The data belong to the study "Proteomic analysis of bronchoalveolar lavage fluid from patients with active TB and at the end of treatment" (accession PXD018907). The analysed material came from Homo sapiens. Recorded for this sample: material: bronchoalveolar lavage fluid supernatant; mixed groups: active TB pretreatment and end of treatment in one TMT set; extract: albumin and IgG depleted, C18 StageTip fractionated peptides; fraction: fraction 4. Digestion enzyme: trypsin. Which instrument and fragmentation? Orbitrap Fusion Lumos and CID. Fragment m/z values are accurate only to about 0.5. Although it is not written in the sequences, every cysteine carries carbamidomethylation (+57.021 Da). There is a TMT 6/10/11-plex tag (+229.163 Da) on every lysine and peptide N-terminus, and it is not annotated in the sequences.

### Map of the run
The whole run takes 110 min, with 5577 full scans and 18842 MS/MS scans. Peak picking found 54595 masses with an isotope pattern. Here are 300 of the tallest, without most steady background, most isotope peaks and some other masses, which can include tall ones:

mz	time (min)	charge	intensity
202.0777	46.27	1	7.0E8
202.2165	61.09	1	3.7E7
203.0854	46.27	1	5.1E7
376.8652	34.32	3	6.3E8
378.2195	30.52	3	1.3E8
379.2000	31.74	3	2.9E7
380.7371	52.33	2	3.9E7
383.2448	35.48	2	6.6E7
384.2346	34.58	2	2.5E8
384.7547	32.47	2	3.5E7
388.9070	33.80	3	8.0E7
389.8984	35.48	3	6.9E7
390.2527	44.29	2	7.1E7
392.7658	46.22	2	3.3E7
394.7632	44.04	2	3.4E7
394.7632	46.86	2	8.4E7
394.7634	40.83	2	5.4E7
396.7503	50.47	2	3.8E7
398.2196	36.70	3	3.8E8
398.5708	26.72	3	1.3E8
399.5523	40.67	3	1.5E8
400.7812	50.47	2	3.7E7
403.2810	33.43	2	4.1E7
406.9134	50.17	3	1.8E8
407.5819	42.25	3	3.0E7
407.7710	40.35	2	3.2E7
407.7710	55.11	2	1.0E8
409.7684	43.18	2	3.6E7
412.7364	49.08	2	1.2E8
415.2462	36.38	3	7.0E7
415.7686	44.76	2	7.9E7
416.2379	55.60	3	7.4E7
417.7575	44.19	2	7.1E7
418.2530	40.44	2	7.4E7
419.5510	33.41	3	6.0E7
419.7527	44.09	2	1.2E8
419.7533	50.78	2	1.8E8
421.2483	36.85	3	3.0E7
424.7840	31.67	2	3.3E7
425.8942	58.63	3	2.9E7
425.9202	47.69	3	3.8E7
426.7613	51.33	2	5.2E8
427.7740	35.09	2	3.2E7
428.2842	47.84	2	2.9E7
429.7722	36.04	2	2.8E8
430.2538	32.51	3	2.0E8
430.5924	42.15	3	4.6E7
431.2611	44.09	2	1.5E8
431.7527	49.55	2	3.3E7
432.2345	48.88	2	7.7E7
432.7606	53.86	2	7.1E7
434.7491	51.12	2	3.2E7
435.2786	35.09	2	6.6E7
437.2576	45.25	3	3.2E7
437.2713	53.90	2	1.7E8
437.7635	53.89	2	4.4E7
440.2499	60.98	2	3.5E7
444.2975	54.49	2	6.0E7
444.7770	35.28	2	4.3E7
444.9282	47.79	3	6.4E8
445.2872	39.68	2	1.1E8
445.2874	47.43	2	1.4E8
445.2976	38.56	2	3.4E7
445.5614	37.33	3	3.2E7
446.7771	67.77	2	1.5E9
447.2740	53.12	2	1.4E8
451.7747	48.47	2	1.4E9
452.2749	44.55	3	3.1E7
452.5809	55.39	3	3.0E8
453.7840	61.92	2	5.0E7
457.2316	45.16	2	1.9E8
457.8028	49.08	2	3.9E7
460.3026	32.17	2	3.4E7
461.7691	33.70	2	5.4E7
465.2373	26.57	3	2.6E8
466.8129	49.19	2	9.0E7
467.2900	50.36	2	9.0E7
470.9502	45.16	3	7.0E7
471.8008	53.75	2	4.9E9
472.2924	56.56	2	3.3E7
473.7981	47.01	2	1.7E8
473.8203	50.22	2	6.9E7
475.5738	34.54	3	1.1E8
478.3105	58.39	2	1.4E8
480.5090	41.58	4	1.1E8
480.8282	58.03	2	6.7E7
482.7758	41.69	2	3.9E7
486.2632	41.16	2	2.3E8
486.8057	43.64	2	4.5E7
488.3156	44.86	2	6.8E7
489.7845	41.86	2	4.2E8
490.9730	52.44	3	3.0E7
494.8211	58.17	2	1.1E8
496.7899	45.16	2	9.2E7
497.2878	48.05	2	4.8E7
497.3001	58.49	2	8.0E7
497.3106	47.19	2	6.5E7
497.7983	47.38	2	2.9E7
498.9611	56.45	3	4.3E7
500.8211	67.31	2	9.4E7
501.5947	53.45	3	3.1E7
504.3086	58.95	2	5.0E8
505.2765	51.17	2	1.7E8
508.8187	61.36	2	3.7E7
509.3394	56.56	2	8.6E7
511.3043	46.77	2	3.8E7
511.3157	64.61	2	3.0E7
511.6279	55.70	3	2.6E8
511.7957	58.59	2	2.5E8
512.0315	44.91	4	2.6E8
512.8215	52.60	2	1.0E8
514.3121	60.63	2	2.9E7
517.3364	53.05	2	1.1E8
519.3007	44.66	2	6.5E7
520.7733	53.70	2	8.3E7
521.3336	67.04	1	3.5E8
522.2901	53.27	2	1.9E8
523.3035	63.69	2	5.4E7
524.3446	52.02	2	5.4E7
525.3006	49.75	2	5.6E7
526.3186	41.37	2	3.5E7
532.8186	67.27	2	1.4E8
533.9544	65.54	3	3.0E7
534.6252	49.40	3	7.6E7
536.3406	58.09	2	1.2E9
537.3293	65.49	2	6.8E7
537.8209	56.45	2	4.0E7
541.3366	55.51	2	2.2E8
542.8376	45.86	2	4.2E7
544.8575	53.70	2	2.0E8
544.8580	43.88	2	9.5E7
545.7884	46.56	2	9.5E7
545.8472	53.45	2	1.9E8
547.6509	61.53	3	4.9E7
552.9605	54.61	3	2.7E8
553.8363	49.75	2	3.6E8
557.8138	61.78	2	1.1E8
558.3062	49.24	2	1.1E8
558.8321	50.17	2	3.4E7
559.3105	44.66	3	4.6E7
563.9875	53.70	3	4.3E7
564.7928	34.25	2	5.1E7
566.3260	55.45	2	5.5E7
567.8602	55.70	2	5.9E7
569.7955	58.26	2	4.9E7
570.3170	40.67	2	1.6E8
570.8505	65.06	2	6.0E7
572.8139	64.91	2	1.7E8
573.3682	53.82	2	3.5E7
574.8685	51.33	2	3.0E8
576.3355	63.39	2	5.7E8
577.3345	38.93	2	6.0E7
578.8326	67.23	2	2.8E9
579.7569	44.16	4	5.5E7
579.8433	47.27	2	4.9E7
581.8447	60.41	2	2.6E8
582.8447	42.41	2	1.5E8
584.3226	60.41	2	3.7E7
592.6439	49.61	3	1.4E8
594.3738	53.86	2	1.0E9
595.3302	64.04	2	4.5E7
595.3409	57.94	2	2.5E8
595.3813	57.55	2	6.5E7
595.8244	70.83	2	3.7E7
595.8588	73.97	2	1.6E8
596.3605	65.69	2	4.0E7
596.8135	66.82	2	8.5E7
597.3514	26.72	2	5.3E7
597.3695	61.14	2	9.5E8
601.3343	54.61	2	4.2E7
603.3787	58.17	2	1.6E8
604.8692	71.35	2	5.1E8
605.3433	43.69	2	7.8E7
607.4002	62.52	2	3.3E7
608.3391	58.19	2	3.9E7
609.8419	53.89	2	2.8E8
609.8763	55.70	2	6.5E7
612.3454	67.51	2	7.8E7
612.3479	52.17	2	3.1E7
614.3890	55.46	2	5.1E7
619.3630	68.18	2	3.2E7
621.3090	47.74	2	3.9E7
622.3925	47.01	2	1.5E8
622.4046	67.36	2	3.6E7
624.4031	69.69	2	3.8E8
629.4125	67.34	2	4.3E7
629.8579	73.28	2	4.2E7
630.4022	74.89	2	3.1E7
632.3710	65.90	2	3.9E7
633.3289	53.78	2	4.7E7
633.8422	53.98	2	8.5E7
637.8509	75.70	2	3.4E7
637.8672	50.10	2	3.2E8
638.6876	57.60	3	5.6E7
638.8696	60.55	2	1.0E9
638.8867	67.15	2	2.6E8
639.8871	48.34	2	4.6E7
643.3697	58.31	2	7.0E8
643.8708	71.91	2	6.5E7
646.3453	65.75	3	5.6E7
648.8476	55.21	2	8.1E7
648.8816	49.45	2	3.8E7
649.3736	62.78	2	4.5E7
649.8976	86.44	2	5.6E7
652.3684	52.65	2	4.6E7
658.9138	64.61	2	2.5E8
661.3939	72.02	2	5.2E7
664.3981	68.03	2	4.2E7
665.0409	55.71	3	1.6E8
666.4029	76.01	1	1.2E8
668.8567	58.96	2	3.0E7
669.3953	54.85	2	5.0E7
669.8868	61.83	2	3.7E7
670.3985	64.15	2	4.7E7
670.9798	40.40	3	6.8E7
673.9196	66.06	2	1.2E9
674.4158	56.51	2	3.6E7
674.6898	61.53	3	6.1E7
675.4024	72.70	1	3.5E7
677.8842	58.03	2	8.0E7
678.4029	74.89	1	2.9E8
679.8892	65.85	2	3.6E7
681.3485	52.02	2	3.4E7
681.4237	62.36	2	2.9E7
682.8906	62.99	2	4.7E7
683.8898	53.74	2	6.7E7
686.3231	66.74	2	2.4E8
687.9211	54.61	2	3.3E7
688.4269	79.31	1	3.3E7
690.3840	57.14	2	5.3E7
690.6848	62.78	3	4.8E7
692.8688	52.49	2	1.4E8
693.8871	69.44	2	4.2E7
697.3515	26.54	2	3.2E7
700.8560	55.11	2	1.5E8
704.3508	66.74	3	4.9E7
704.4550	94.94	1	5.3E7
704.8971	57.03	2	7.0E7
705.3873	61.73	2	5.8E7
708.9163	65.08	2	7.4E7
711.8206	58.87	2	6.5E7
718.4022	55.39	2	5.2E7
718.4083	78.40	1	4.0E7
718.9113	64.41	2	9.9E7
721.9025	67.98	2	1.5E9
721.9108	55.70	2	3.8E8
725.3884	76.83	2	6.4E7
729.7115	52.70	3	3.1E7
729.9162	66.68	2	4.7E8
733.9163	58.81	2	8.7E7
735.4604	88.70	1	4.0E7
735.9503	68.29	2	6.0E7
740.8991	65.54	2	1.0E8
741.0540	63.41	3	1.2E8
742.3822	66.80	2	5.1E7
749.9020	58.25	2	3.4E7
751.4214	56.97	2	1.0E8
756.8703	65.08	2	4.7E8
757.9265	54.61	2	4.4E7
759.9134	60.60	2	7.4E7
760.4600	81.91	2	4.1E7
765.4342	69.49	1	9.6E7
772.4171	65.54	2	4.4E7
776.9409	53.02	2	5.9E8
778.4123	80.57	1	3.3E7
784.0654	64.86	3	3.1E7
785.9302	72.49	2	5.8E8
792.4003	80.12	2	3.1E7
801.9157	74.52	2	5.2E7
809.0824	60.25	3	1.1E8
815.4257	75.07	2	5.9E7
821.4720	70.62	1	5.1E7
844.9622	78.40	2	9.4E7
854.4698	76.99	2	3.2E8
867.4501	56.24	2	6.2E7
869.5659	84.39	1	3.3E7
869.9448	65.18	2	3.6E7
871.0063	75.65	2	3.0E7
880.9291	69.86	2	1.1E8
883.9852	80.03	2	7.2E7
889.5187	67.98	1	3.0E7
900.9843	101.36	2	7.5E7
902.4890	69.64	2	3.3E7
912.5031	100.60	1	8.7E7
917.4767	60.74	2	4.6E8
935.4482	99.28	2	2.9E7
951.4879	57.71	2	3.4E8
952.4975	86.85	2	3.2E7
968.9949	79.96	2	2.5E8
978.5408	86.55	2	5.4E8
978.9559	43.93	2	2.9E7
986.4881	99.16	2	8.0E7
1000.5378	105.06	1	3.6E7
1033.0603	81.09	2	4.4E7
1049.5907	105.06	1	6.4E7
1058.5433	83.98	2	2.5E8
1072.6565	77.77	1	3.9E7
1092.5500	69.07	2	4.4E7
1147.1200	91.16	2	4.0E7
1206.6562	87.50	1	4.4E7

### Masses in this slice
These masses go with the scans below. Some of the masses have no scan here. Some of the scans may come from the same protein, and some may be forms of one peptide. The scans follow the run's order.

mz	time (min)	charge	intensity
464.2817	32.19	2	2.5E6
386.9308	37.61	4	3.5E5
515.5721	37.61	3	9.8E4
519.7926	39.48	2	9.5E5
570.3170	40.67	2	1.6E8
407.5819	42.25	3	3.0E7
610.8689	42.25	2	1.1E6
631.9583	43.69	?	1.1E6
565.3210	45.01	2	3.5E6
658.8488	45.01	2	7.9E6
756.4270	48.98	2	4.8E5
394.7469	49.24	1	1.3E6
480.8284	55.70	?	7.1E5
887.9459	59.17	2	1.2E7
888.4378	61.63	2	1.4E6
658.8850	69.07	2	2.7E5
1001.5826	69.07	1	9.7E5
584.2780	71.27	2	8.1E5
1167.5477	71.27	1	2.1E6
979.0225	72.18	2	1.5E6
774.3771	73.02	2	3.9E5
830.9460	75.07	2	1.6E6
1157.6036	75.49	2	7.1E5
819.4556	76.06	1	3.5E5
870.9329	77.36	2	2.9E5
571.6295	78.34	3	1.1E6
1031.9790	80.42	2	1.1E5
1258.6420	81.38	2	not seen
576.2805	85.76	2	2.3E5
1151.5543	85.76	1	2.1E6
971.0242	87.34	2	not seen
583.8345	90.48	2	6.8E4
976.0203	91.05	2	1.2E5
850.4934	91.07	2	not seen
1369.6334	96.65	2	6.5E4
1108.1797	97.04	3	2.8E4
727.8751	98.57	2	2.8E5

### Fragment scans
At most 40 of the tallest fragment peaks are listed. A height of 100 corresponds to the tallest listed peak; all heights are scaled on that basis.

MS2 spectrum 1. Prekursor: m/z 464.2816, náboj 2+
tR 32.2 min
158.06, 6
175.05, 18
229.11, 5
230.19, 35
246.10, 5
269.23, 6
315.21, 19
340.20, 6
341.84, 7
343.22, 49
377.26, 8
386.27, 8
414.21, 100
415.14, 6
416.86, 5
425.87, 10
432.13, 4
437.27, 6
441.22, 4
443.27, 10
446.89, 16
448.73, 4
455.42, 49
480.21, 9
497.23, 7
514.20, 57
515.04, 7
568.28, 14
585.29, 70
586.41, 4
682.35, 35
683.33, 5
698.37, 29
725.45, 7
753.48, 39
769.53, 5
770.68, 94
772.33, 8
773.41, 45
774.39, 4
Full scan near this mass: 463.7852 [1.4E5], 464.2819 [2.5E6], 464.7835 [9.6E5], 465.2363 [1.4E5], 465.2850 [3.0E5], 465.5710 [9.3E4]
Annotated peaks: y_1+ = 175.05 | y_2+ = 246.10 | y_5+ = 514.20 | y_6+ = 585.29 | b_1+ = 343.22 | b_2+ = 414.21 | b_4+ = 568.28 | b_5+ = 682.35 | b_6+ = 753.48 | y_1-NH3+ = 158.06 | y_2-NH3+ = 229.11 | y_5-NH3+ = 497.23 | a_1+ = 315.21 | a_2+ = 386.27 | a_6+ = 725.45 | precursor-H2O++ = 455.42 | b_2+ isotope = 415.14 | y_5+ isotope = 515.04 | y_6+ isotope = 586.41 | b_5+ isotope = 683.33
Candidate: LAPGNAR
Confidence: very strong, 99%
Source protein: Scavenger receptor cysteine-rich domain-containing protein DMBT1 (DMBT1, Q9UGM3)

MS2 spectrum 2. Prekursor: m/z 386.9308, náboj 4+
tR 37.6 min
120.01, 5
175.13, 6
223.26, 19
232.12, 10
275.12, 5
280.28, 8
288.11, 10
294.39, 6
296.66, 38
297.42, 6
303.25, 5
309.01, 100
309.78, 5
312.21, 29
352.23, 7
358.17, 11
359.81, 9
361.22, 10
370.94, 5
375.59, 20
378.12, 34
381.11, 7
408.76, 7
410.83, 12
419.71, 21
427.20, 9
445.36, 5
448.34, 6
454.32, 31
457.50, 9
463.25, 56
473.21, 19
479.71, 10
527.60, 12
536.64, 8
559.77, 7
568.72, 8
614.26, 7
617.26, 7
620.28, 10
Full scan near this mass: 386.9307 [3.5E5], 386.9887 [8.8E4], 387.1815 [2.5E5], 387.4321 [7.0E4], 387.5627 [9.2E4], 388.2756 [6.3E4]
Annotated peaks: y_1+ = 175.13 | y_2+ = 312.21 | y_3+ = 427.20 | y_6++ = 419.71 | y_6+++ = 280.28 | y_7++ = 463.25 | y_7+++ = 309.01 | y_8++ = 536.64 | b_2+ = 473.21 | b_3+ = 620.28 | b_6++ = 479.71 | b_7++ = 559.77 | b_8++ = 617.26 | y_7-H2O++ = 454.32 | a_2+ = 445.36 | imm(F) = 120.01
Candidate: GWFSHNCN[+0.9840]HR
Confidence: strong, 95%
Source protein: Scavenger receptor cysteine-rich domain-containing protein DMBT1 (DMBT1, Q9UGM3)

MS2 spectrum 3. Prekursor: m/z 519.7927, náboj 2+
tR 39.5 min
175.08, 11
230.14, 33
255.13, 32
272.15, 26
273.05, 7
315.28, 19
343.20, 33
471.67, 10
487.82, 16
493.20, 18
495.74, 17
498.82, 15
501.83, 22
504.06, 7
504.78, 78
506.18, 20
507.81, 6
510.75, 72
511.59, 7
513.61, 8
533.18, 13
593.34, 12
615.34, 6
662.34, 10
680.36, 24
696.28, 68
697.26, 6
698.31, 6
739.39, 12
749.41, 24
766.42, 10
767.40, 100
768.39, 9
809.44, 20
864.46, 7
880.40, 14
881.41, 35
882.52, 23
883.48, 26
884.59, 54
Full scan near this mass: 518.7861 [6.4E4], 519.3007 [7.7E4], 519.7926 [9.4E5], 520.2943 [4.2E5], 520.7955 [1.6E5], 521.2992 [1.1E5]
Annotated peaks: y_1+ = 175.08 | y_2+ = 272.15 | y_5+ = 533.18 | y_6+ = 696.28 | b_1+ = 343.20 | b_2+ = 506.18 | b_3+ = 593.34 | b_4+ = 680.36 | b_5+ = 767.40 | b_6+ = 864.46 | y_2-NH3+ = 255.13 | b_4-H2O+ = 662.34 | b_5-H2O+ = 749.41 | a_1+ = 315.28 | a_5+ = 739.39 | precursor-H2O++ = 510.75 | y_6+ isotope = 697.26 | b_5+ isotope = 768.39
Candidate: LYSSSPR
Confidence: very strong, 99%
Source protein: Plasma protease C1 inhibitor (SERPING1, P05155)

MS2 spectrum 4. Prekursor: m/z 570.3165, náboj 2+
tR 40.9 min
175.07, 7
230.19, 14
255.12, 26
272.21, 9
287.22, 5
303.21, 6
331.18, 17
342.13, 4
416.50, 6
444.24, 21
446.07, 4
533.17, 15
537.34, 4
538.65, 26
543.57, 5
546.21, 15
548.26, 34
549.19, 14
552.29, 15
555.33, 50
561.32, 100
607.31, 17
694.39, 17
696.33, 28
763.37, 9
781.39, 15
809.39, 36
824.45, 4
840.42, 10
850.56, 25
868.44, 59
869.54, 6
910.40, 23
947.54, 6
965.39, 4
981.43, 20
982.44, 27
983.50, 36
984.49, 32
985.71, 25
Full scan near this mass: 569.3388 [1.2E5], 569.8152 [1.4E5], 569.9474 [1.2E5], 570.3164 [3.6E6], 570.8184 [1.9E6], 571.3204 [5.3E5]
Compared with scan 3, the neutral mass is about 101.05 Da heavier. The peaks in common include that scan's y_1+, y_2+, y_5+ and y_6+. Moved by the same mass: that scan's b_1+ to 444.24 (b_2+ here), b_2+ to 607.31 (b_3+ here), b_3+ to 694.39 (b_4+ here), b_4+ to 781.39 (b_5+ here), b_5+ to 868.44 (b_6+ here).
Annotated peaks: y_1+ = 175.07 | y_2+ = 272.21 | y_4+ = 446.07 | y_5+ = 533.17 | y_6+ = 696.33 | y_7+ = 809.39 | b_1+ = 331.18 | b_2+ = 444.24 | b_3+ = 607.31 | b_4+ = 694.39 | b_5+ = 781.39 | b_6+ = 868.44 | b_7+ = 965.39 | y_2-NH3+ = 255.12 | y_3-NH3+ = 342.13 | b_5-H2O+ = 763.37 | b_7-H2O+ = 947.54 | a_1+ = 303.21 | a_6+ = 840.42 | precursor-H2O++ = 561.32 | b_6+ isotope = 869.54
Candidate: TLYSSSPR
Confidence: very strong, 99%
Source protein: Plasma protease C1 inhibitor (SERPING1, P05155)

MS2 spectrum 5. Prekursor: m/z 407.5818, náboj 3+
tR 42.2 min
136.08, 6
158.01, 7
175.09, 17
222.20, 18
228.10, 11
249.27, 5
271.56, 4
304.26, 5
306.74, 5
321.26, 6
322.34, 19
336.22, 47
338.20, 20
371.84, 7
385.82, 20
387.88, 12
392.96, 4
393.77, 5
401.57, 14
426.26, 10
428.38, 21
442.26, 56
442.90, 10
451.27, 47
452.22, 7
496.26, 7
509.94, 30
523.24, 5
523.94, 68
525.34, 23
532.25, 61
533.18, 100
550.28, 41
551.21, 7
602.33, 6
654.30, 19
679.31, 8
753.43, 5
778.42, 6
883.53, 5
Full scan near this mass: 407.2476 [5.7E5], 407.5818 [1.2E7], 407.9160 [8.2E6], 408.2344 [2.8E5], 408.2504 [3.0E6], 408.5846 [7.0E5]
Annotated peaks: y_1+ = 175.09 | y_2+ = 338.20 | y_3+ = 451.27 | y_4+ = 550.28 | y_5+ = 679.31 | y_6+ = 778.42 | b_2++ = 222.20 | b_3++ = 271.56 | b_4++ = 336.22 | b_5++ = 385.82 | b_6+ = 883.53 | b_6++ = 442.26 | b_7++ = 523.94 | y_1-NH3+ = 158.01 | b_2-NH3+ = 426.26 | b_3-NH3+ = 525.34 | b_4-NH3+ = 654.30 | b_5-NH3+ = 753.43 | precursor-H2O+++ = 401.57 | imm(Y) = 136.08 | y_3+ isotope = 452.22 | y_4+ isotope = 551.21
Candidate: GRVEVLYR
Confidence: very strong, 99%
Source protein: Scavenger receptor cysteine-rich domain-containing protein DMBT1 (DMBT1, Q9UGM3)

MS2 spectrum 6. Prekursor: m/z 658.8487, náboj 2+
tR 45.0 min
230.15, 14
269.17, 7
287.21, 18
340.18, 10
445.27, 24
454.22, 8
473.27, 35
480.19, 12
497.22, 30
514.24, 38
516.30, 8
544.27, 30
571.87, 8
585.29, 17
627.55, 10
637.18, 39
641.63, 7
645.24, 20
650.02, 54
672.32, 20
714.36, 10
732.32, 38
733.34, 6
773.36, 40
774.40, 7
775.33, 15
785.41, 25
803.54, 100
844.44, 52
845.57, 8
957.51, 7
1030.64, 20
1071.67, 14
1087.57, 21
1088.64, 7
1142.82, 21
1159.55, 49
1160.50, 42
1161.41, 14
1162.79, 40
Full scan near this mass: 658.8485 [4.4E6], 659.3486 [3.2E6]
Annotated peaks: y_5+ = 514.24 | y_6+ = 585.29 | y_7+ = 672.32 | y_8+ = 773.36 | y_9+ = 844.44 | y_10+ = 1030.64 | b_1+ = 287.21 | b_2+ = 473.27 | b_3+ = 544.27 | b_4+ = 645.24 | b_5+ = 732.32 | b_6+ = 803.54 | b_8+ = 957.51 | b_9+ = 1071.67 | y_5-NH3+ = 497.22 | b_5-H2O+ = 714.36 | b_6-H2O+ = 785.41 | a_2+ = 445.27 | a_3+ = 516.30 | precursor-H2O++ = 650.02 | b_5+ isotope = 733.34 | y_8+ isotope = 774.40 | y_9+ isotope = 845.57
Candidate: GWATSAPGNAR
Confidence: very strong, 99%
Source protein: Scavenger receptor cysteine-rich domain-containing protein DMBT1 (DMBT1, Q9UGM3)

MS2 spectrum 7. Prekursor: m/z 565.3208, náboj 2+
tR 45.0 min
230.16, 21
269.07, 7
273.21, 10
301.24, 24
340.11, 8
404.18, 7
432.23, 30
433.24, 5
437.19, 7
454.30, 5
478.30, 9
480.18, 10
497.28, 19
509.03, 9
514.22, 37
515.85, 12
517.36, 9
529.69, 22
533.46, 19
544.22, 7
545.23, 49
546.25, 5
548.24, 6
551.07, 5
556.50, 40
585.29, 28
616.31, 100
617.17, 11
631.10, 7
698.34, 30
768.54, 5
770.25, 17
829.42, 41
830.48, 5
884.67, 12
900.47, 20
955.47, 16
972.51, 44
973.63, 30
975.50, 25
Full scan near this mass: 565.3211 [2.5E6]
Relative to scan 1, this peptide measures about 202.08 Da heavier. Shared peaks include scan 1's y_5+ and y_6+. Moved by the same mass: scan 1's b_1+ to 545.23 (b_3+ here), b_2+ to 616.31 (b_4+ here), b_4+ to 770.25 (b_6+ here), b_6+ to 955.47 (b_8+ here).
Annotated peaks: y_5+ = 514.22 | y_6+ = 585.29 | y_7+ = 698.34 | y_8+ = 829.42 | b_1+ = 301.24 | b_2+ = 432.23 | b_3+ = 545.23 | b_4+ = 616.31 | b_6+ = 770.25 | b_8+ = 955.47 | y_5-NH3+ = 497.28 | a_1+ = 273.21 | a_2+ = 404.18 | a_3+ = 517.36 | precursor-H2O++ = 556.50 | b_2+ isotope = 433.24 | b_3+ isotope = 546.25 | b_4+ isotope = 617.17 | y_8+ isotope = 830.48
Candidate: AMLAPGNAR
Confidence: very strong, 99%
Source protein: Scavenger receptor cysteine-rich domain-containing protein DMBT1 (DMBT1, Q9UGM3)

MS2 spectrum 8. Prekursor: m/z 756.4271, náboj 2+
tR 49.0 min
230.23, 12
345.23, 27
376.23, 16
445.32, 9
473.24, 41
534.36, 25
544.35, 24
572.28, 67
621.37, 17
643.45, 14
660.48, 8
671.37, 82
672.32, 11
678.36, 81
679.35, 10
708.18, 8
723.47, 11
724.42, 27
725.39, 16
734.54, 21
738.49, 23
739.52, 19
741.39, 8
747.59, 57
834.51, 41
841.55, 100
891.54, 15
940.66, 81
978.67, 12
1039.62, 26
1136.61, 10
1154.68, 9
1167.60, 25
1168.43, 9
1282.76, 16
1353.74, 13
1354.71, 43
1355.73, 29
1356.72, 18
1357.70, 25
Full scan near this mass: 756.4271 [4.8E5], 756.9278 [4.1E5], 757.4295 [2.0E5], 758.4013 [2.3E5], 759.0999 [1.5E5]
Annotated peaks: y_1+ = 376.23 | y_3+ = 534.36 | y_4+ = 621.37 | y_5+ = 678.36 | y_6+ = 841.55 | y_7+ = 940.66 | y_8+ = 1039.62 | y_9+ = 1167.60 | b_1+ = 345.23 | b_2+ = 473.24 | b_3+ = 572.28 | b_4+ = 671.37 | b_5+ = 834.51 | b_6+ = 891.54 | b_9+ = 1136.61 | y_5-H2O+ = 660.48 | a_2+ = 445.32 | a_3+ = 544.35 | a_4+ = 643.45 | precursor-H2O++ = 747.59 | b_4+ isotope = 672.32 | y_5+ isotope = 679.35 | y_9+ isotope = 1168.43
Candidate: DQVVYGSGTK
Confidence: very strong, 99%
Source protein: Voltage-gated chloride channel TMC4 (TMC4, Q7Z404)

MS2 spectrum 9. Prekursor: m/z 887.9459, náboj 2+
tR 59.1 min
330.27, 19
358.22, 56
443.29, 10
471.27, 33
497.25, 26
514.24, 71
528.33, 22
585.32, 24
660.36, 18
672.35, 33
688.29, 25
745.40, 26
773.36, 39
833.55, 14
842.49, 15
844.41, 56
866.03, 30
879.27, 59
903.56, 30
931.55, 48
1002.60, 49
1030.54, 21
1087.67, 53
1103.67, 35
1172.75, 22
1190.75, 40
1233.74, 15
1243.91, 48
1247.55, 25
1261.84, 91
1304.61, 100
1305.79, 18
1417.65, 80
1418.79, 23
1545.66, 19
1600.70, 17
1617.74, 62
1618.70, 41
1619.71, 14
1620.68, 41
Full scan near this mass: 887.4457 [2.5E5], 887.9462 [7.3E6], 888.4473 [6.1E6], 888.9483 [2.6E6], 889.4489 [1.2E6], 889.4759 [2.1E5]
Relative to scan 6, this peptide measures about 458.19 Da heavier. Recurring here: scan 6's y_5+, y_6+, y_7+, y_8+, y_9+ and y_10+. Moved by the same mass: that scan's b_1+ to 745.40 (b_5+ here), b_2+ to 931.55 (b_6+ here), b_3+ to 1002.60 (b_7+ here), b_4+ to 1103.67 (b_8+ here).
Annotated peaks: y_5+ = 514.24 | y_6+ = 585.32 | y_7+ = 672.35 | y_8+ = 773.36 | y_9+ = 844.41 | y_10+ = 1030.54 | y_11+ = 1087.67 | y_12+ = 1247.55 | y_13+ = 1304.61 | y_14+ = 1417.65 | b_1+ = 358.22 | b_2+ = 471.27 | b_3+ = 528.33 | b_4+ = 688.29 | b_5+ = 745.40 | b_6+ = 931.55 | b_7+ = 1002.60 | b_8+ = 1103.67 | b_14+ = 1600.70 | y_5-NH3+ = 497.25 | a_1+ = 330.27 | a_2+ = 443.29 | a_4+ = 660.36 | a_6+ = 903.56 | precursor-H2O++ = 879.27 | y_13+ isotope = 1305.79 | y_14+ isotope = 1418.79
Candidate: QLGCGWATSAPGNAR
Confidence: very strong, 99%
Source protein: Scavenger receptor cysteine-rich domain-containing protein DMBT1 (DMBT1, Q9UGM3)

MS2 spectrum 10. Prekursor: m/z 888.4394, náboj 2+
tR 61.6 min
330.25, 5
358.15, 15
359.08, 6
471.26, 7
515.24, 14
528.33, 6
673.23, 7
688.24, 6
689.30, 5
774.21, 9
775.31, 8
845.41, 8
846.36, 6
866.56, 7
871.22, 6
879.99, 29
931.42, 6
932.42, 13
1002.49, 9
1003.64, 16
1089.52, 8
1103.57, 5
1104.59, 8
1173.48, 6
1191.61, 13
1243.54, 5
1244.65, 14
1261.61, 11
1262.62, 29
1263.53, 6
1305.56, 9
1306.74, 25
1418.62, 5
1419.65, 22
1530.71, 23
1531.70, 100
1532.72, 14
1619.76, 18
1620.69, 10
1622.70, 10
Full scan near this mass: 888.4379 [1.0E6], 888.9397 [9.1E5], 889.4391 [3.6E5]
Compared with scan 9, the neutral mass is about 0.99 Da heavier. Recurring here: that scan's b_1+, b_2+, b_3+, b_4+, b_6+, b_7+ and b_8+.
Annotated peaks: y_5+ = 515.24 | y_7+ = 673.23 | y_8+ = 774.21 | y_9+ = 845.41 | y_13+ = 1305.56 | y_14+ = 1418.62 | b_1+ = 358.15 | b_2+ = 471.26 | b_3+ = 528.33 | b_4+ = 688.24 | b_6+ = 931.42 | b_7+ = 1002.49 | b_8+ = 1103.57 | b_10+ = 1261.61 | b_13+ = 1530.71 | b_9-NH3+ = 1173.48 | b_10-H2O+ = 1243.54 | b_10-NH3+ = 1244.65 | a_1+ = 330.25
Candidate: QLGCGWATSAPGN[+0.9840]AR
Confidence: strong, 90%
Source protein: Scavenger receptor cysteine-rich domain-containing protein DMBT1 (DMBT1, Q9UGM3)

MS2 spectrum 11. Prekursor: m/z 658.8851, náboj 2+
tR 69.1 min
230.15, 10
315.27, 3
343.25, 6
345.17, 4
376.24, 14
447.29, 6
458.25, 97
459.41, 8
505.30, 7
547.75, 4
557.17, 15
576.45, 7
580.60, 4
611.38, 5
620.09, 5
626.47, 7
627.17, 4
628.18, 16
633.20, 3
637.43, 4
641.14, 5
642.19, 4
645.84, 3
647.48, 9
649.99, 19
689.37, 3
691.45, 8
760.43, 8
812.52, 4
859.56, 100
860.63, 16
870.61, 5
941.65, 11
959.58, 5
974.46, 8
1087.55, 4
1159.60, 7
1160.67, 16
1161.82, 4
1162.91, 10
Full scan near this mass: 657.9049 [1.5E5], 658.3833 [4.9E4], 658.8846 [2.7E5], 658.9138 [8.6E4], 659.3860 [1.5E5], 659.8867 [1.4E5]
Annotated peaks: y_1+ = 376.24 | y_2+ = 505.30 | y_3+ = 691.45 | y_5+ = 859.56 | y_6+ = 974.46 | b_1+ = 343.25 | b_2+ = 458.25 | b_4+ = 626.47 | b_5+ = 812.52 | b_6+ = 941.65 | a_1+ = 315.27 | precursor-H2O++ = 649.99 | b_2+ isotope = 459.41 | y_5+ isotope = 860.63
Candidate: LDPAWEK
Confidence: very strong, 98%
Source protein: Alpha-actinin-1 (ACTN1, P12814) (or a close relative)

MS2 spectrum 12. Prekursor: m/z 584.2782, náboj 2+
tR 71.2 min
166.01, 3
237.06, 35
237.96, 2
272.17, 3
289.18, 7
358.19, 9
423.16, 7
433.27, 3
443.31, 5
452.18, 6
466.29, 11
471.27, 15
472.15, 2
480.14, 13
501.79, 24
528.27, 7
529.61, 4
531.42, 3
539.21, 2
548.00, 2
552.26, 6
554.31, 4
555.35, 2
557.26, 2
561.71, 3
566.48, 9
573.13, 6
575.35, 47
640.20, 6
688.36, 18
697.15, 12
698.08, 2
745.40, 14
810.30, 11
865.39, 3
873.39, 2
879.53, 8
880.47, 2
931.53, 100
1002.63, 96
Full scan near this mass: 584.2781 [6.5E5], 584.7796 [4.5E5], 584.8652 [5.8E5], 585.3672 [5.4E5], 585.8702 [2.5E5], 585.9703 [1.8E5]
Annotated peaks: y_1+ = 166.01 | y_2+ = 237.06 | y_3+ = 423.16 | y_4+ = 480.14 | y_5+ = 640.20 | y_6+ = 697.15 | y_7+ = 810.30 | b_1+ = 358.19 | b_2+ = 471.27 | b_3+ = 528.27 | b_4+ = 688.36 | b_5+ = 745.40 | b_6+ = 931.53 | b_7+ = 1002.63 | a_2+ = 443.31 | precursor-H2O++ = 575.35 | b_2+ isotope = 472.15 | y_6+ isotope = 698.08
Candidate: QLGCGWAM[+15.9949]
Confidence: very strong, 99%
Source protein: Scavenger receptor cysteine-rich domain-containing protein DMBT1 (DMBT1, Q9UGM3)

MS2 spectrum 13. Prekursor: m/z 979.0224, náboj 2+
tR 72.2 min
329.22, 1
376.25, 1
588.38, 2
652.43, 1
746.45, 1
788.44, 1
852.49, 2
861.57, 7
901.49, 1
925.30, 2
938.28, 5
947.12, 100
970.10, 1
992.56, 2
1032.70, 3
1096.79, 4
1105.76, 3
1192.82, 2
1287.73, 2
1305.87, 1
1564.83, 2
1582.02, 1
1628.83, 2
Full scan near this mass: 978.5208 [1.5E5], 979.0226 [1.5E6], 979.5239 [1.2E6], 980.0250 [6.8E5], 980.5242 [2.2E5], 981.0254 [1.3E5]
Annotated peaks: y_1+ = 376.25 | y_3+ = 652.43 | y_5+ = 852.49 | y_7+ = 1096.79 | y_12+ = 1628.83 | b_5+ = 746.45 | b_6+ = 861.57 | b_7+ = 992.56 | b_8+ = 1105.76 | b_10-H2O+ = 1287.73 | b_12-NH3+ = 1564.83
Candidate: VTTSQDMLSIM[+15.9949]EK
Confidence: very strong, 99%
Source protein: Plasma protease C1 inhibitor (SERPING1, P05155)

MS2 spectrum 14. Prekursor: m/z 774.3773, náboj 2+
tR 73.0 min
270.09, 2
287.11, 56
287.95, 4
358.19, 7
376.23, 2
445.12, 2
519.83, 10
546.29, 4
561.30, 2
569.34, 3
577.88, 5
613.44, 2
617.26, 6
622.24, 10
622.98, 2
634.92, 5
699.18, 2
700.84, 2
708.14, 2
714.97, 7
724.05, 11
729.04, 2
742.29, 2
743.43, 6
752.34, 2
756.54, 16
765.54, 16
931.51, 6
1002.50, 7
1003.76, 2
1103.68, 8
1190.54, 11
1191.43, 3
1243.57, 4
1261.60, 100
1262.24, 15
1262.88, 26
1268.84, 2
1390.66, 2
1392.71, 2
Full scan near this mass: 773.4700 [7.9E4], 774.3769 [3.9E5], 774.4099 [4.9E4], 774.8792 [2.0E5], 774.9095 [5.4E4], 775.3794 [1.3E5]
Against scan 9, the neutral mass is about 227.14 Da lighter. Shared peaks include scan 9's b_6+ and b_8+. Moved by the same mass: scan 9's y_5+ to 287.11 (y_3+ here), y_7+ to 445.12 (y_5+ here), y_8+ to 546.29 (y_6+ here), y_9+ to 617.26 (y_7+ here).
Annotated peaks: y_3+ = 287.11 | y_5+ = 445.12 | y_6+ = 546.29 | y_7+ = 617.26 | b_6+ = 931.51 | b_8+ = 1103.68 | b_10+ = 1261.60 | y_3-NH3+ = 270.09 | b_10-H2O+ = 1243.57 | y_12+ or b_9+ = 1190.54 | precursor-H2O++ = 765.54
Candidate: QLGCGWATSAPGN
Confidence: very strong, 99%
Source protein: Scavenger receptor cysteine-rich domain-containing protein DMBT1 (DMBT1, Q9UGM3)

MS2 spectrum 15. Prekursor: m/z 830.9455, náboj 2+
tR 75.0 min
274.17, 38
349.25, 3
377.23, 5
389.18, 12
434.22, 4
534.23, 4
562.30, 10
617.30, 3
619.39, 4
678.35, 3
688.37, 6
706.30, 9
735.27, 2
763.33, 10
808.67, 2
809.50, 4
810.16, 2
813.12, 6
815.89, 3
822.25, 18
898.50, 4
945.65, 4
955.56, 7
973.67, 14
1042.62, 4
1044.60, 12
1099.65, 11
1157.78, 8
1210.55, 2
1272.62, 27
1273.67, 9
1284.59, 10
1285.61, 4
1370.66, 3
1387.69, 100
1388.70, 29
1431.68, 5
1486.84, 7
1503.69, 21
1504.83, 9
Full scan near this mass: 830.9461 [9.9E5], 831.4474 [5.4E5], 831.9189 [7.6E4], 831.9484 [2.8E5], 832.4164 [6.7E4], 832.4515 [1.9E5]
Annotated peaks: y_2+ = 274.17 | y_3+ = 389.18 | y_5+ = 617.30 | y_8+ = 898.50 | y_10+ = 1042.62 | y_11+ = 1099.65 | y_13+ = 1284.59 | b_1+ = 377.23 | b_2+ = 434.22 | b_3+ = 562.30 | b_4+ = 619.39 | b_5+ = 706.30 | b_6+ = 763.33 | b_8+ = 973.67 | b_9+ = 1044.60 | b_10+ = 1157.78 | b_11+ = 1272.62 | b_12+ = 1387.69 | b_13+ = 1486.84 | y_12-NH3+ = 1210.55 | b_12-NH3+ = 1370.66 | a_1+ = 349.25 | a_3+ = 534.23 | a_5+ = 678.35 | a_6+ = 735.27 | precursor-H2O++ = 822.25 | b_11+ isotope = 1273.67 | y_13+ isotope = 1285.61 | b_12+ isotope = 1388.70
Candidate: FGQGSGPIALDDVR
Confidence: very strong, 99%
Source protein: Scavenger receptor cysteine-rich domain-containing protein DMBT1 (DMBT1, Q9UGM3)

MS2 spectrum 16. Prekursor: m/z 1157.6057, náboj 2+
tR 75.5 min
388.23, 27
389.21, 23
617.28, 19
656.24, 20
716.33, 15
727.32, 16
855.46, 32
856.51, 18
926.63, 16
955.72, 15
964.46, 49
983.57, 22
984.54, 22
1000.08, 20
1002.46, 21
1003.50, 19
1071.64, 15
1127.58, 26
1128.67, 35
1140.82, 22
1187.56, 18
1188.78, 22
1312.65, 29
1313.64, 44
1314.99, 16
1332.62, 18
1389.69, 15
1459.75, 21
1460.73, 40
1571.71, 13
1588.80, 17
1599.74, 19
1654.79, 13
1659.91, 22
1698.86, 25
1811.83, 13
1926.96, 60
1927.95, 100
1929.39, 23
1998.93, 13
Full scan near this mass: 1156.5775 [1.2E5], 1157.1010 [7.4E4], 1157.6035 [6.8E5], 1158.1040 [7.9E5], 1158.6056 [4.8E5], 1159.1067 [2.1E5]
Annotated peaks: y_3+ = 389.21 | y_5+ = 617.28 | y_6+ = 716.33 | y_8+ = 926.63 | y_9+ = 983.57 | y_11+ = 1127.58 | y_13+ = 1312.65 | y_14+ = 1459.75 | y_19+ = 1926.96 | y_19++ = 964.46 | b_2+ = 388.23 | b_5+ = 656.24 | b_6+ = 727.32 | b_7+ = 855.46 | b_8+ = 1002.46 | b_10+ = 1187.56 | y_18-H2O+ = 1811.83 | b_12-H2O+ = 1313.64 | b_7+ isotope = 856.51
Candidate: SAPGNAQFGQGSGPIVLDDVR
Confidence: very strong, 99%
Source protein: Scavenger receptor cysteine-rich domain-containing protein DMBT1 (DMBT1, Q9UGM3)

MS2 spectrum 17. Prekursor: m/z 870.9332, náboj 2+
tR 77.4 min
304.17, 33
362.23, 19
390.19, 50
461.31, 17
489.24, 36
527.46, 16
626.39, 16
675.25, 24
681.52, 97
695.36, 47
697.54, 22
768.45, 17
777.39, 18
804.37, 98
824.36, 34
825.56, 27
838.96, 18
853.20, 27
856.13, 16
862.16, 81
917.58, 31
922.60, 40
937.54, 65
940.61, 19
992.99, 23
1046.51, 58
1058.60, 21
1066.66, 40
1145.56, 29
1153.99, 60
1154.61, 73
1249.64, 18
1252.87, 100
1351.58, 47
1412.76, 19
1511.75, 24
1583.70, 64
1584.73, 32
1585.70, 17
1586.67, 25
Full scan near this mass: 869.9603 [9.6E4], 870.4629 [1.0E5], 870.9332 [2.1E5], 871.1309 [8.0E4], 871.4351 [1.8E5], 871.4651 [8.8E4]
Annotated peaks: y_6+ = 695.36 | y_7+ = 824.36 | y_8+ = 937.54 | y_9+ = 1066.66 | y_11+ = 1351.58 | b_1+ = 390.19 | b_2+ = 489.24 | b_3+ = 675.25 | b_4+ = 804.37 | b_5+ = 917.58 | b_6+ = 1046.51 | b_7+ = 1145.56 | a_1+ = 362.23 | a_2+ = 461.31 | precursor-H2O++ = 862.16
Candidate: CVWEIEVNSGYR
Confidence: very strong, 99%
Source protein: Scavenger receptor cysteine-rich domain-containing protein DMBT1 (DMBT1, Q9UGM3)

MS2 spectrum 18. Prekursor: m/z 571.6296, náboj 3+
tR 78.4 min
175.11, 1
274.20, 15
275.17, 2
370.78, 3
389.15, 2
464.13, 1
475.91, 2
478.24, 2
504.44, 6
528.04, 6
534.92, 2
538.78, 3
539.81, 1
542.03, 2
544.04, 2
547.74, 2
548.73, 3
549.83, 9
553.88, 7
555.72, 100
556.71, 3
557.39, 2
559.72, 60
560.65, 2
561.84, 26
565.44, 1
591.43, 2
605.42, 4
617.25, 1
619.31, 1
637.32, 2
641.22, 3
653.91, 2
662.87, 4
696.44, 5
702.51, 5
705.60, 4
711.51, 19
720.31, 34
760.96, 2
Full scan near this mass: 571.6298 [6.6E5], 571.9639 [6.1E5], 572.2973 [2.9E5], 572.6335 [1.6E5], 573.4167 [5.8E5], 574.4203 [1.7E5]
Annotated peaks: y_2+ = 274.20 | y_3+ = 389.15 | y_5+ = 641.22 | y_6++ = 370.78 | y_9++ = 504.44 | b_11++ = 662.87 | b_12++ = 720.31 | y_10-H2O++ = 538.78 | b_11-H2O++ = 653.91 | b_12-H2O++ = 711.51 | b_13-H2O++ = 760.96
Candidate: FGQGSGPIVLDDVR, carrying an aluminium ion in place of three protons (+23.958 Da) at an undetermined site
Confidence: strong, 90%
Source protein: Scavenger receptor cysteine-rich domain-containing protein DMBT1 (DMBT1, Q9UGM3)

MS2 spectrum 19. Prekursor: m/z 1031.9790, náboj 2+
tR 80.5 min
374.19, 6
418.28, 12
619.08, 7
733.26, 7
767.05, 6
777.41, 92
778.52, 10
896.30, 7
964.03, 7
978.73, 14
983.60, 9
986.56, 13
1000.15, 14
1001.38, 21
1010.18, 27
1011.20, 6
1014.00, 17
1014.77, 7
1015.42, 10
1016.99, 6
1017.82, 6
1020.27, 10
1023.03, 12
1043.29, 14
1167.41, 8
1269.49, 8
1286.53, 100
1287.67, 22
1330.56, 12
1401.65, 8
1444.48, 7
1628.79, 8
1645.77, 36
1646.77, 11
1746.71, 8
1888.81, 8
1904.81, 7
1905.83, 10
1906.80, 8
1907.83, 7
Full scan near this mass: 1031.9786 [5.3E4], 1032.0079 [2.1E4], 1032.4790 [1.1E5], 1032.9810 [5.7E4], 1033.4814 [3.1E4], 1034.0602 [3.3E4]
Annotated peaks: y_5+ = 619.08 | y_6+ = 733.26 | y_7+ = 896.30 | y_8+ = 1043.29 | y_10+ = 1286.53 | y_11+ = 1401.65 | y_13+ = 1645.77 | y_14+ = 1746.71 | b_2+ = 418.28 | b_5+ = 777.41 | b_7+ = 1020.27 | b_8+ = 1167.41 | b_9+ = 1330.56 | b_10+ = 1444.48 | b_14+ = 1888.81 | y_10-NH3+ = 1269.49 | y_13-NH3+ = 1628.79 | precursor-H2O++ = 1023.03 | b_5+ isotope = 778.52 | y_10+ isotope = 1287.67 | y_13+ isotope = 1646.77
Candidate: STPFDNEFYNGLCNR
Confidence: very strong, 99%
Source protein: Complement component C9 (C9, P02748)

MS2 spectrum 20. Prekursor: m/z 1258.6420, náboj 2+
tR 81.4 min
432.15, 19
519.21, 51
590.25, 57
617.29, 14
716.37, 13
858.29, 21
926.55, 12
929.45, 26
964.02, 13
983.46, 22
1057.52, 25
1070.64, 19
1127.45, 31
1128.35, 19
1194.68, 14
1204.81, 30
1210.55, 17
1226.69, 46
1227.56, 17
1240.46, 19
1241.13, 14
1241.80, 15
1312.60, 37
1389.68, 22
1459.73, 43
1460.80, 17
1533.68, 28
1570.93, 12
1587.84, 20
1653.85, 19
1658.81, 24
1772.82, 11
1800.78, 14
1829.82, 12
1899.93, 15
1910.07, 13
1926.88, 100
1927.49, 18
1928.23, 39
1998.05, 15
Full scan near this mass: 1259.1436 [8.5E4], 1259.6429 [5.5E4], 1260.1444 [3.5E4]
Against scan 16, the neutral mass is about 202.07 Da heavier. Shared peaks include that scan's y_6+, y_8+, y_9+, y_11+, y_13+, y_14+, y_19+ and y_19++. Shifted by that mass: that scan's b_2+ to 590.25 (b_4+ here), b_5+ to 858.29 (b_7+ here), b_6+ to 929.45 (b_8+ here), b_7+ to 1057.52 (b_9+ here), b_10+ to 1389.68 (b_12+ here).
Annotated peaks: y_5+ = 617.29 | y_6+ = 716.37 | y_8+ = 926.55 | y_9+ = 983.46 | y_10+ = 1070.64 | y_11+ = 1127.45 | y_13+ = 1312.60 | y_14+ = 1459.73 | y_15+ = 1587.84 | y_16+ = 1658.81 | y_17+ = 1772.82 | y_18+ = 1829.82 | y_19+ = 1926.88 | y_19++ = 964.02 | y_20+ = 1998.05 | b_2+ = 432.15 | b_3+ = 519.21 | b_4+ = 590.25 | b_7+ = 858.29 | b_8+ = 929.45 | b_9+ = 1057.52 | b_12+ = 1389.68 | b_14+ = 1533.68 | b_17+ = 1800.78 | b_18+ = 1899.93 | y_11+ isotope = 1128.35 | y_14+ isotope = 1460.80
Candidate: AMSAPGNAQFGQGSGPIVLDDVR
Confidence: very strong, 99%
Source protein: Scavenger receptor cysteine-rich domain-containing protein DMBT1 (DMBT1, Q9UGM3)

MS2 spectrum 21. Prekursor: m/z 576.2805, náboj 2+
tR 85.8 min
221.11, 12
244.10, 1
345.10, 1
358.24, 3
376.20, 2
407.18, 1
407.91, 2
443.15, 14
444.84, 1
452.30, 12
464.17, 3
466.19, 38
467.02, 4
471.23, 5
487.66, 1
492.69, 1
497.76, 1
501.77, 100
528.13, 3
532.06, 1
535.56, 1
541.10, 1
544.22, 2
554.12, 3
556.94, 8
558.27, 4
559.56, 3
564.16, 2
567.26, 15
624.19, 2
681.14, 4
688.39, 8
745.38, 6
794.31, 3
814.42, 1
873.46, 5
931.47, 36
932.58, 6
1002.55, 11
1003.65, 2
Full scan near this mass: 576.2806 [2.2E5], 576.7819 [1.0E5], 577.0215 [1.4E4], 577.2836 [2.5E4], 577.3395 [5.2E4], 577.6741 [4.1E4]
Against scan 12, the neutral mass is about 16.00 Da lighter. Shared peaks include that scan's b_1+, b_2+, b_4+, b_5+, b_6+ and b_7+. Moved by the same mass: that scan's y_2+ to 221.11, y_3+ to 407.18, y_4+ to 464.17, y_5+ to 624.19, y_6+ to 681.14.
Annotated peaks: y_2+ = 221.11 | y_3+ = 407.18 | y_4+ = 464.17 | y_5+ = 624.19 | y_6+ = 681.14 | y_7+ = 794.31 | b_1+ = 358.24 | b_2+ = 471.23 | b_4+ = 688.39 | b_5+ = 745.38 | b_6+ = 931.47 | b_7+ = 1002.55 | a_2+ = 443.15 | precursor-H2O++ = 567.26 | b_6+ isotope = 932.58 | b_7+ isotope = 1003.65
Candidate: QLGCGWAM
Confidence: very strong, 99%
Source protein: Scavenger receptor cysteine-rich domain-containing protein DMBT1 (DMBT1, Q9UGM3)

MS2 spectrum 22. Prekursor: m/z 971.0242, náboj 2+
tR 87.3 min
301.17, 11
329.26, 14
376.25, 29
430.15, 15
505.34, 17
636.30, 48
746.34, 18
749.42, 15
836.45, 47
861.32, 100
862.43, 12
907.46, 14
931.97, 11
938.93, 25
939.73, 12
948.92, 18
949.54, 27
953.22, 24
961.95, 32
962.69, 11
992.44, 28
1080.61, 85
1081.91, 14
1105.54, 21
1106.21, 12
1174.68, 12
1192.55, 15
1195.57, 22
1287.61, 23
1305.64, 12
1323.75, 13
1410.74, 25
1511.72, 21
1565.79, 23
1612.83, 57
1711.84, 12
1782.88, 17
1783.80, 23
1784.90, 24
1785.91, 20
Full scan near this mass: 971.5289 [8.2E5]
Relative to scan 13, the neutral mass is about 16.00 Da lighter. Recurring here: scan 13's b_5+, b_6+, b_7+, b_8+ and y_1+. Moved by the same mass: scan 13's y_3+ to 636.30, y_5+ to 836.45, y_7+ to 1080.61, y_12+ to 1612.83.
Annotated peaks: y_1+ = 376.25 | y_2+ = 505.34 | y_3+ = 636.30 | y_4+ = 749.42 | y_5+ = 836.45 | y_6+ = 949.54 | y_7+ = 1080.61 | y_8+ = 1195.57 | y_9+ = 1323.75 | y_10+ = 1410.74 | y_11+ = 1511.72 | y_12+ = 1612.83 | b_1+ = 329.26 | b_2+ = 430.15 | b_5+ = 746.34 | b_6+ = 861.32 | b_7+ = 992.44 | b_8+ = 1105.54 | b_9+ = 1192.55 | b_10+ = 1305.64 | b_12+ = 1565.79 | b_10-H2O+ = 1287.61 | a_1+ = 301.17 | precursor-H2O++ = 961.95 | b_6+ isotope = 862.43
Candidate: VTTSQDMLSIMEK
Confidence: very strong, 99%
Source protein: Plasma protease C1 inhibitor (SERPING1, P05155)

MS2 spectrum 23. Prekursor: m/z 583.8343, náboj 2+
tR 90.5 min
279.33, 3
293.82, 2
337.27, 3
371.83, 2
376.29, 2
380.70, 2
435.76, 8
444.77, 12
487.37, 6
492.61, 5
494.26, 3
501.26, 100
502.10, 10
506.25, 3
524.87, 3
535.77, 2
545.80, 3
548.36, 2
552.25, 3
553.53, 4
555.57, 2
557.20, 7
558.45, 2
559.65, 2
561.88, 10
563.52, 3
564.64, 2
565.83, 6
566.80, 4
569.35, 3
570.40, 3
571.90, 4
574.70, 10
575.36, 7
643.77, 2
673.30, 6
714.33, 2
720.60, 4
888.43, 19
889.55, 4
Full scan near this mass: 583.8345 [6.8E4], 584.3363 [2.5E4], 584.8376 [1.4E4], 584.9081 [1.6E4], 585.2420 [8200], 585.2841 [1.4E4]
Annotated peaks: y_2+ = 279.33 | y_4+ = 494.26 | b_3+ = 487.37 | b_7+ = 888.43 | precursor-H2O++ = 574.70 | b_7+ isotope = 889.55
Candidate: GVTSVSQIF
Confidence: moderate, 70%
Source protein: Plasma protease C1 inhibitor (SERPING1, P05155), if the peptide is right

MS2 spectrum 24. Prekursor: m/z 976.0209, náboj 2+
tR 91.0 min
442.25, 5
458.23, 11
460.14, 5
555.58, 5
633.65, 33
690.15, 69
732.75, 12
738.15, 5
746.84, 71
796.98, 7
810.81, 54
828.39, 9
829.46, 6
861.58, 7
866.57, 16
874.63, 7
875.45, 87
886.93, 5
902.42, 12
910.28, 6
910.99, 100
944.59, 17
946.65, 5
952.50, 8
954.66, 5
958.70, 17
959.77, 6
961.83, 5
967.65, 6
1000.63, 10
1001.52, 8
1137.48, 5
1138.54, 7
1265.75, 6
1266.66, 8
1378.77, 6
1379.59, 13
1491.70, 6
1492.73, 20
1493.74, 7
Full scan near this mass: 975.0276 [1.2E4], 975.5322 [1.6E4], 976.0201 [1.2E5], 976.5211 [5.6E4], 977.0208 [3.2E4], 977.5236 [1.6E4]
Annotated peaks: y_4+ = 460.14 | b_2+ = 458.23 | b_5+ = 828.39 | b_7+ = 1000.63 | b_8+ = 1137.48 | b_9+ = 1265.75 | b_9++ = 633.65 | b_10+ = 1378.77 | b_10++ = 690.15 | b_11+ = 1491.70 | b_12++ = 810.81 | b_13++ = 875.45 | y_4-H2O+ = 442.25 | b_5+ isotope = 829.46 | b_7+ isotope = 1001.52
Candidate: IDQLEGDHQLIQEAL
Confidence: very strong, 99%
Source protein: Alpha-actinin-1 (ACTN1, P12814)

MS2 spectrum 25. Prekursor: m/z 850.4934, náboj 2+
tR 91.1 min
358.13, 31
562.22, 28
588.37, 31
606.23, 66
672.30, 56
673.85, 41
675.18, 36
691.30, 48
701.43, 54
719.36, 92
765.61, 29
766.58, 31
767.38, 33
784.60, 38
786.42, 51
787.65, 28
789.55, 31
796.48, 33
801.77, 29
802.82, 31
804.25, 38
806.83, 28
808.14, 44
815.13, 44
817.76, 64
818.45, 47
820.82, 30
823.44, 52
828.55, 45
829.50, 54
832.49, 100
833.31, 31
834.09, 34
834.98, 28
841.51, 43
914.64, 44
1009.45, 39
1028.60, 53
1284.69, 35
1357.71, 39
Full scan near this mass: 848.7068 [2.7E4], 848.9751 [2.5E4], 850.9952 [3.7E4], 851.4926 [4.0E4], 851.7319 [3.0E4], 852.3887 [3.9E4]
Annotated peaks: y_6+ = 786.42 | y_8+ = 1028.60 | y_11+ = 1357.71 | b_4+ = 672.30 | b_6+ = 914.64 | b_9+ = 1284.69 | b_5-H2O+ = 767.38 | precursor-H2O++ = 841.51
Candidate: LSLEIEQLELQR
Confidence: strong, 90%
Source protein: C4b-binding protein alpha chain (C4BPA, P04003)

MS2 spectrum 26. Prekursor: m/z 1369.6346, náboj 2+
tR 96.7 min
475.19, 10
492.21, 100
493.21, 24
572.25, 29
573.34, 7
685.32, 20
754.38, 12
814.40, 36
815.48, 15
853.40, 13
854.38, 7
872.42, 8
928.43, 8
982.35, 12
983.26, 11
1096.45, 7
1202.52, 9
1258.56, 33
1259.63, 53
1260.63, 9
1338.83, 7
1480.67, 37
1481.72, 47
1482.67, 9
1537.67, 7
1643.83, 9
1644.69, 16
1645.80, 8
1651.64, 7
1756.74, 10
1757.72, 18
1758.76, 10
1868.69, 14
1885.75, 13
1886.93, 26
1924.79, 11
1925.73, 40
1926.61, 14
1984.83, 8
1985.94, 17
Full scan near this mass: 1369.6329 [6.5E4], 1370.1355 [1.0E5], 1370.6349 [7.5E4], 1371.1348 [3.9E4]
Annotated peaks: y_4+ = 492.21 | y_6+ = 754.38 | y_8+ = 982.35 | y_10+ = 1258.56 | y_16+ = 1924.79 | b_3+ = 572.25 | b_4+ = 685.32 | b_5+ = 814.40 | b_7+ = 928.43 | b_9+ = 1202.52 | b_11+ = 1480.67 | b_12+ = 1643.83 | b_13+ = 1756.74 | b_14+ = 1885.75 | b_15+ = 1984.83 | y_4-NH3+ = 475.19 | b_14-NH3+ = 1868.69 | y_7+ or b_6-H2O+ = 853.40 | y_4+ isotope = 493.21 | b_3+ isotope = 573.34 | b_5+ isotope = 815.48
Candidate: DVQLEGGCNYDYIEVFDGPYR
Confidence: very strong, 99%
Source protein: Scavenger receptor cysteine-rich domain-containing protein DMBT1 (DMBT1, Q9UGM3)

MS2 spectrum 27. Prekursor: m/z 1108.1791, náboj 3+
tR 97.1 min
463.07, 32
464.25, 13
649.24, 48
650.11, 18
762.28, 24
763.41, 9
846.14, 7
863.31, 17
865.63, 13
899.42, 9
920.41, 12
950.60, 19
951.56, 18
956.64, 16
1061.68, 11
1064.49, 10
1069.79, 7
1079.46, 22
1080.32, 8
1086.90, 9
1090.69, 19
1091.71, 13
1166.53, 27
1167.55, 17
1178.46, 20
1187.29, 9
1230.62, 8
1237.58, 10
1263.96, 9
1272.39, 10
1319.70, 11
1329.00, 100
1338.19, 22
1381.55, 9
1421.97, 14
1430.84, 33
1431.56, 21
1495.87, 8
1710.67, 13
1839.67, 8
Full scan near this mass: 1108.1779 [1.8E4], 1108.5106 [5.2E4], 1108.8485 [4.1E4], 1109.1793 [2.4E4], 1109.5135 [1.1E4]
Annotated peaks: y_3+ = 463.07 | y_4+ = 649.24 | y_5+ = 762.28 | y_6+ = 863.31 | y_7+ = 950.60 | y_8+ = 1079.46 | y_10+ = 1237.58 | b_7+ = 899.42 | b_10+ = 1166.53 | b_13+ = 1495.87 | b_16++ = 920.41 | b_21++ = 1187.29 | b_22++ = 1230.62 | b_25++ = 1430.84 | y_18-H2O++ = 1069.79 | b_15-H2O++ = 846.14 | b_24-H2O++ = 1329.00 | b_21-H2O++ or b_21-NH3++ = 1178.46 | y_4+ isotope = 650.11 | y_5+ isotope = 763.41 | y_8+ isotope = 1080.32 | b_10+ isotope = 1167.55
Candidate: AYFGSGSGPITLDDVECSGTESTLWQCR
Confidence: strong, 90%
Source protein: Scavenger receptor cysteine-rich domain-containing protein DMBT1 (DMBT1, Q9UGM3)

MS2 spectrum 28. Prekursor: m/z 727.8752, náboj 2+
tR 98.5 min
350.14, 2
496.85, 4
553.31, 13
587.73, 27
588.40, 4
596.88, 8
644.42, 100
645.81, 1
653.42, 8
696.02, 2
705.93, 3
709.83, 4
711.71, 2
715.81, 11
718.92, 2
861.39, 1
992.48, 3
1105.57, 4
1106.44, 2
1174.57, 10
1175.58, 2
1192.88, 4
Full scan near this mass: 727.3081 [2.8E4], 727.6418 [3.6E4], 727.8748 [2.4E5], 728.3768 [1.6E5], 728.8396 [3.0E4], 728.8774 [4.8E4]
Against scan 22, the neutral mass is about 486.30 Da lighter. Recurring here: scan 22's b_6+, b_7+ and b_8+. Moved by the same mass: that scan's y_5+ to 350.14 (y_3+ here).
Annotated peaks: y_3+ = 350.14 | b_6+ = 861.39 | b_7+ = 992.48 | b_8+ = 1105.57 | b_9-H2O+ = 1174.57 | precursor-H2O++ = 718.92 | b_8+ isotope = 1106.44
Candidate: VTTSQDMLSIM
Confidence: strong, 90%
Source protein: Plasma protease C1 inhibitor (SERPING1, P05155)

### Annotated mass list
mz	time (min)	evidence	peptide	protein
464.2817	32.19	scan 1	LAPGNAR	DMBT1
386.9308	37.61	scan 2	GWFSHNCN[+0.9840]HR	DMBT1
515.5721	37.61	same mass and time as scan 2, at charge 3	GWFSHNCN[+0.9840]HR	DMBT1
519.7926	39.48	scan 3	LYSSSPR	SERPING1
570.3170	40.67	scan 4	TLYSSSPR	SERPING1
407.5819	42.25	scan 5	GRVEVLYR	DMBT1
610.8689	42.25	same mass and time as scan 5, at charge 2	GRVEVLYR	DMBT1
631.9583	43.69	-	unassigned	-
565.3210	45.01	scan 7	AMLAPGNAR	DMBT1
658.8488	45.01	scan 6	GWATSAPGNAR	DMBT1
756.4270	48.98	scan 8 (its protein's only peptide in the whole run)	DQVVYGSGTK	TMC4 (rests on one peptide)
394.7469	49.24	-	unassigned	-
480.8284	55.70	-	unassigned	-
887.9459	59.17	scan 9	QLGCGWATSAPGNAR	DMBT1
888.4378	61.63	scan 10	QLGCGWATSAPGN[+0.9840]AR	DMBT1
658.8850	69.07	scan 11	LDPAWEK	ACTN1 (or a close relative)
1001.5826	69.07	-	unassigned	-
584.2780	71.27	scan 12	QLGCGWAM[+15.9949]	DMBT1
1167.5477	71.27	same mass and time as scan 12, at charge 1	QLGCGWAM[+15.9949]	DMBT1
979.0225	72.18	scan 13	VTTSQDMLSIM[+15.9949]EK	SERPING1
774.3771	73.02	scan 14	QLGCGWATSAPGN	DMBT1
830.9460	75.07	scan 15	FGQGSGPIALDDVR	DMBT1
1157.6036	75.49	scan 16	SAPGNAQFGQGSGPIVLDDVR	DMBT1
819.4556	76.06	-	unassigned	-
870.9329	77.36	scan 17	CVWEIEVNSGYR	DMBT1
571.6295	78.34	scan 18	FGQGSGPIVLDDVR and an aluminium ion in place of three protons (+23.958 Da), position not fixed by the fragments	DMBT1
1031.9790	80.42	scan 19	STPFDNEFYNGLCNR	C9
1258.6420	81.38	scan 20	AMSAPGNAQFGQGSGPIVLDDVR	DMBT1
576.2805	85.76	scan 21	QLGCGWAM	DMBT1
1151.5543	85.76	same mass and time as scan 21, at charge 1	QLGCGWAM	DMBT1
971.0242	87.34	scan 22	VTTSQDMLSIMEK	SERPING1
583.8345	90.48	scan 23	GVTSVSQIF (uncertain)	SERPING1, if the peptide is right
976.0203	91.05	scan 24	IDQLEGDHQLIQEAL	ACTN1
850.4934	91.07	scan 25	LSLEIEQLELQR	C4BPA
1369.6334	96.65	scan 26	DVQLEGGCNYDYIEVFDGPYR	DMBT1
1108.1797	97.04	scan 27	AYFGSGSGPITLDDVECSGTESTLWQCR	DMBT1
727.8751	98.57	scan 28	VTTSQDMLSIM	SERPING1

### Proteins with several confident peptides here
- Scans 1, 2, 5, 6, 7, 9, 10, 12, 14, 15, 16, 17, 18, 20, 21, 26 and 27: 15 peptides of Scavenger receptor cysteine-rich domain-containing protein DMBT1 (DMBT1, Q9UGM3). These scans cover residues 142-149, 157-170, 245-252, 280-302, 403-417, 540-548, 1792-1803, 1939-1966, 1969-1978 and 2052-2072 of its 2413 residues.
- Scans 3, 4, 13, 22 and 28: 4 peptides of Plasma protease C1 inhibitor (SERPING1, P05155). These scans cover residues 242-249 and 403-415 of its 500 residues. Scan 23 may belong here too.
- Scans 11 and 24: 2 peptides of Alpha-actinin-1 (ACTN1, P12814). These scans cover residues 25-31 and 685-699 of its 892 residues. 1 of the peptides could also come from a close relative.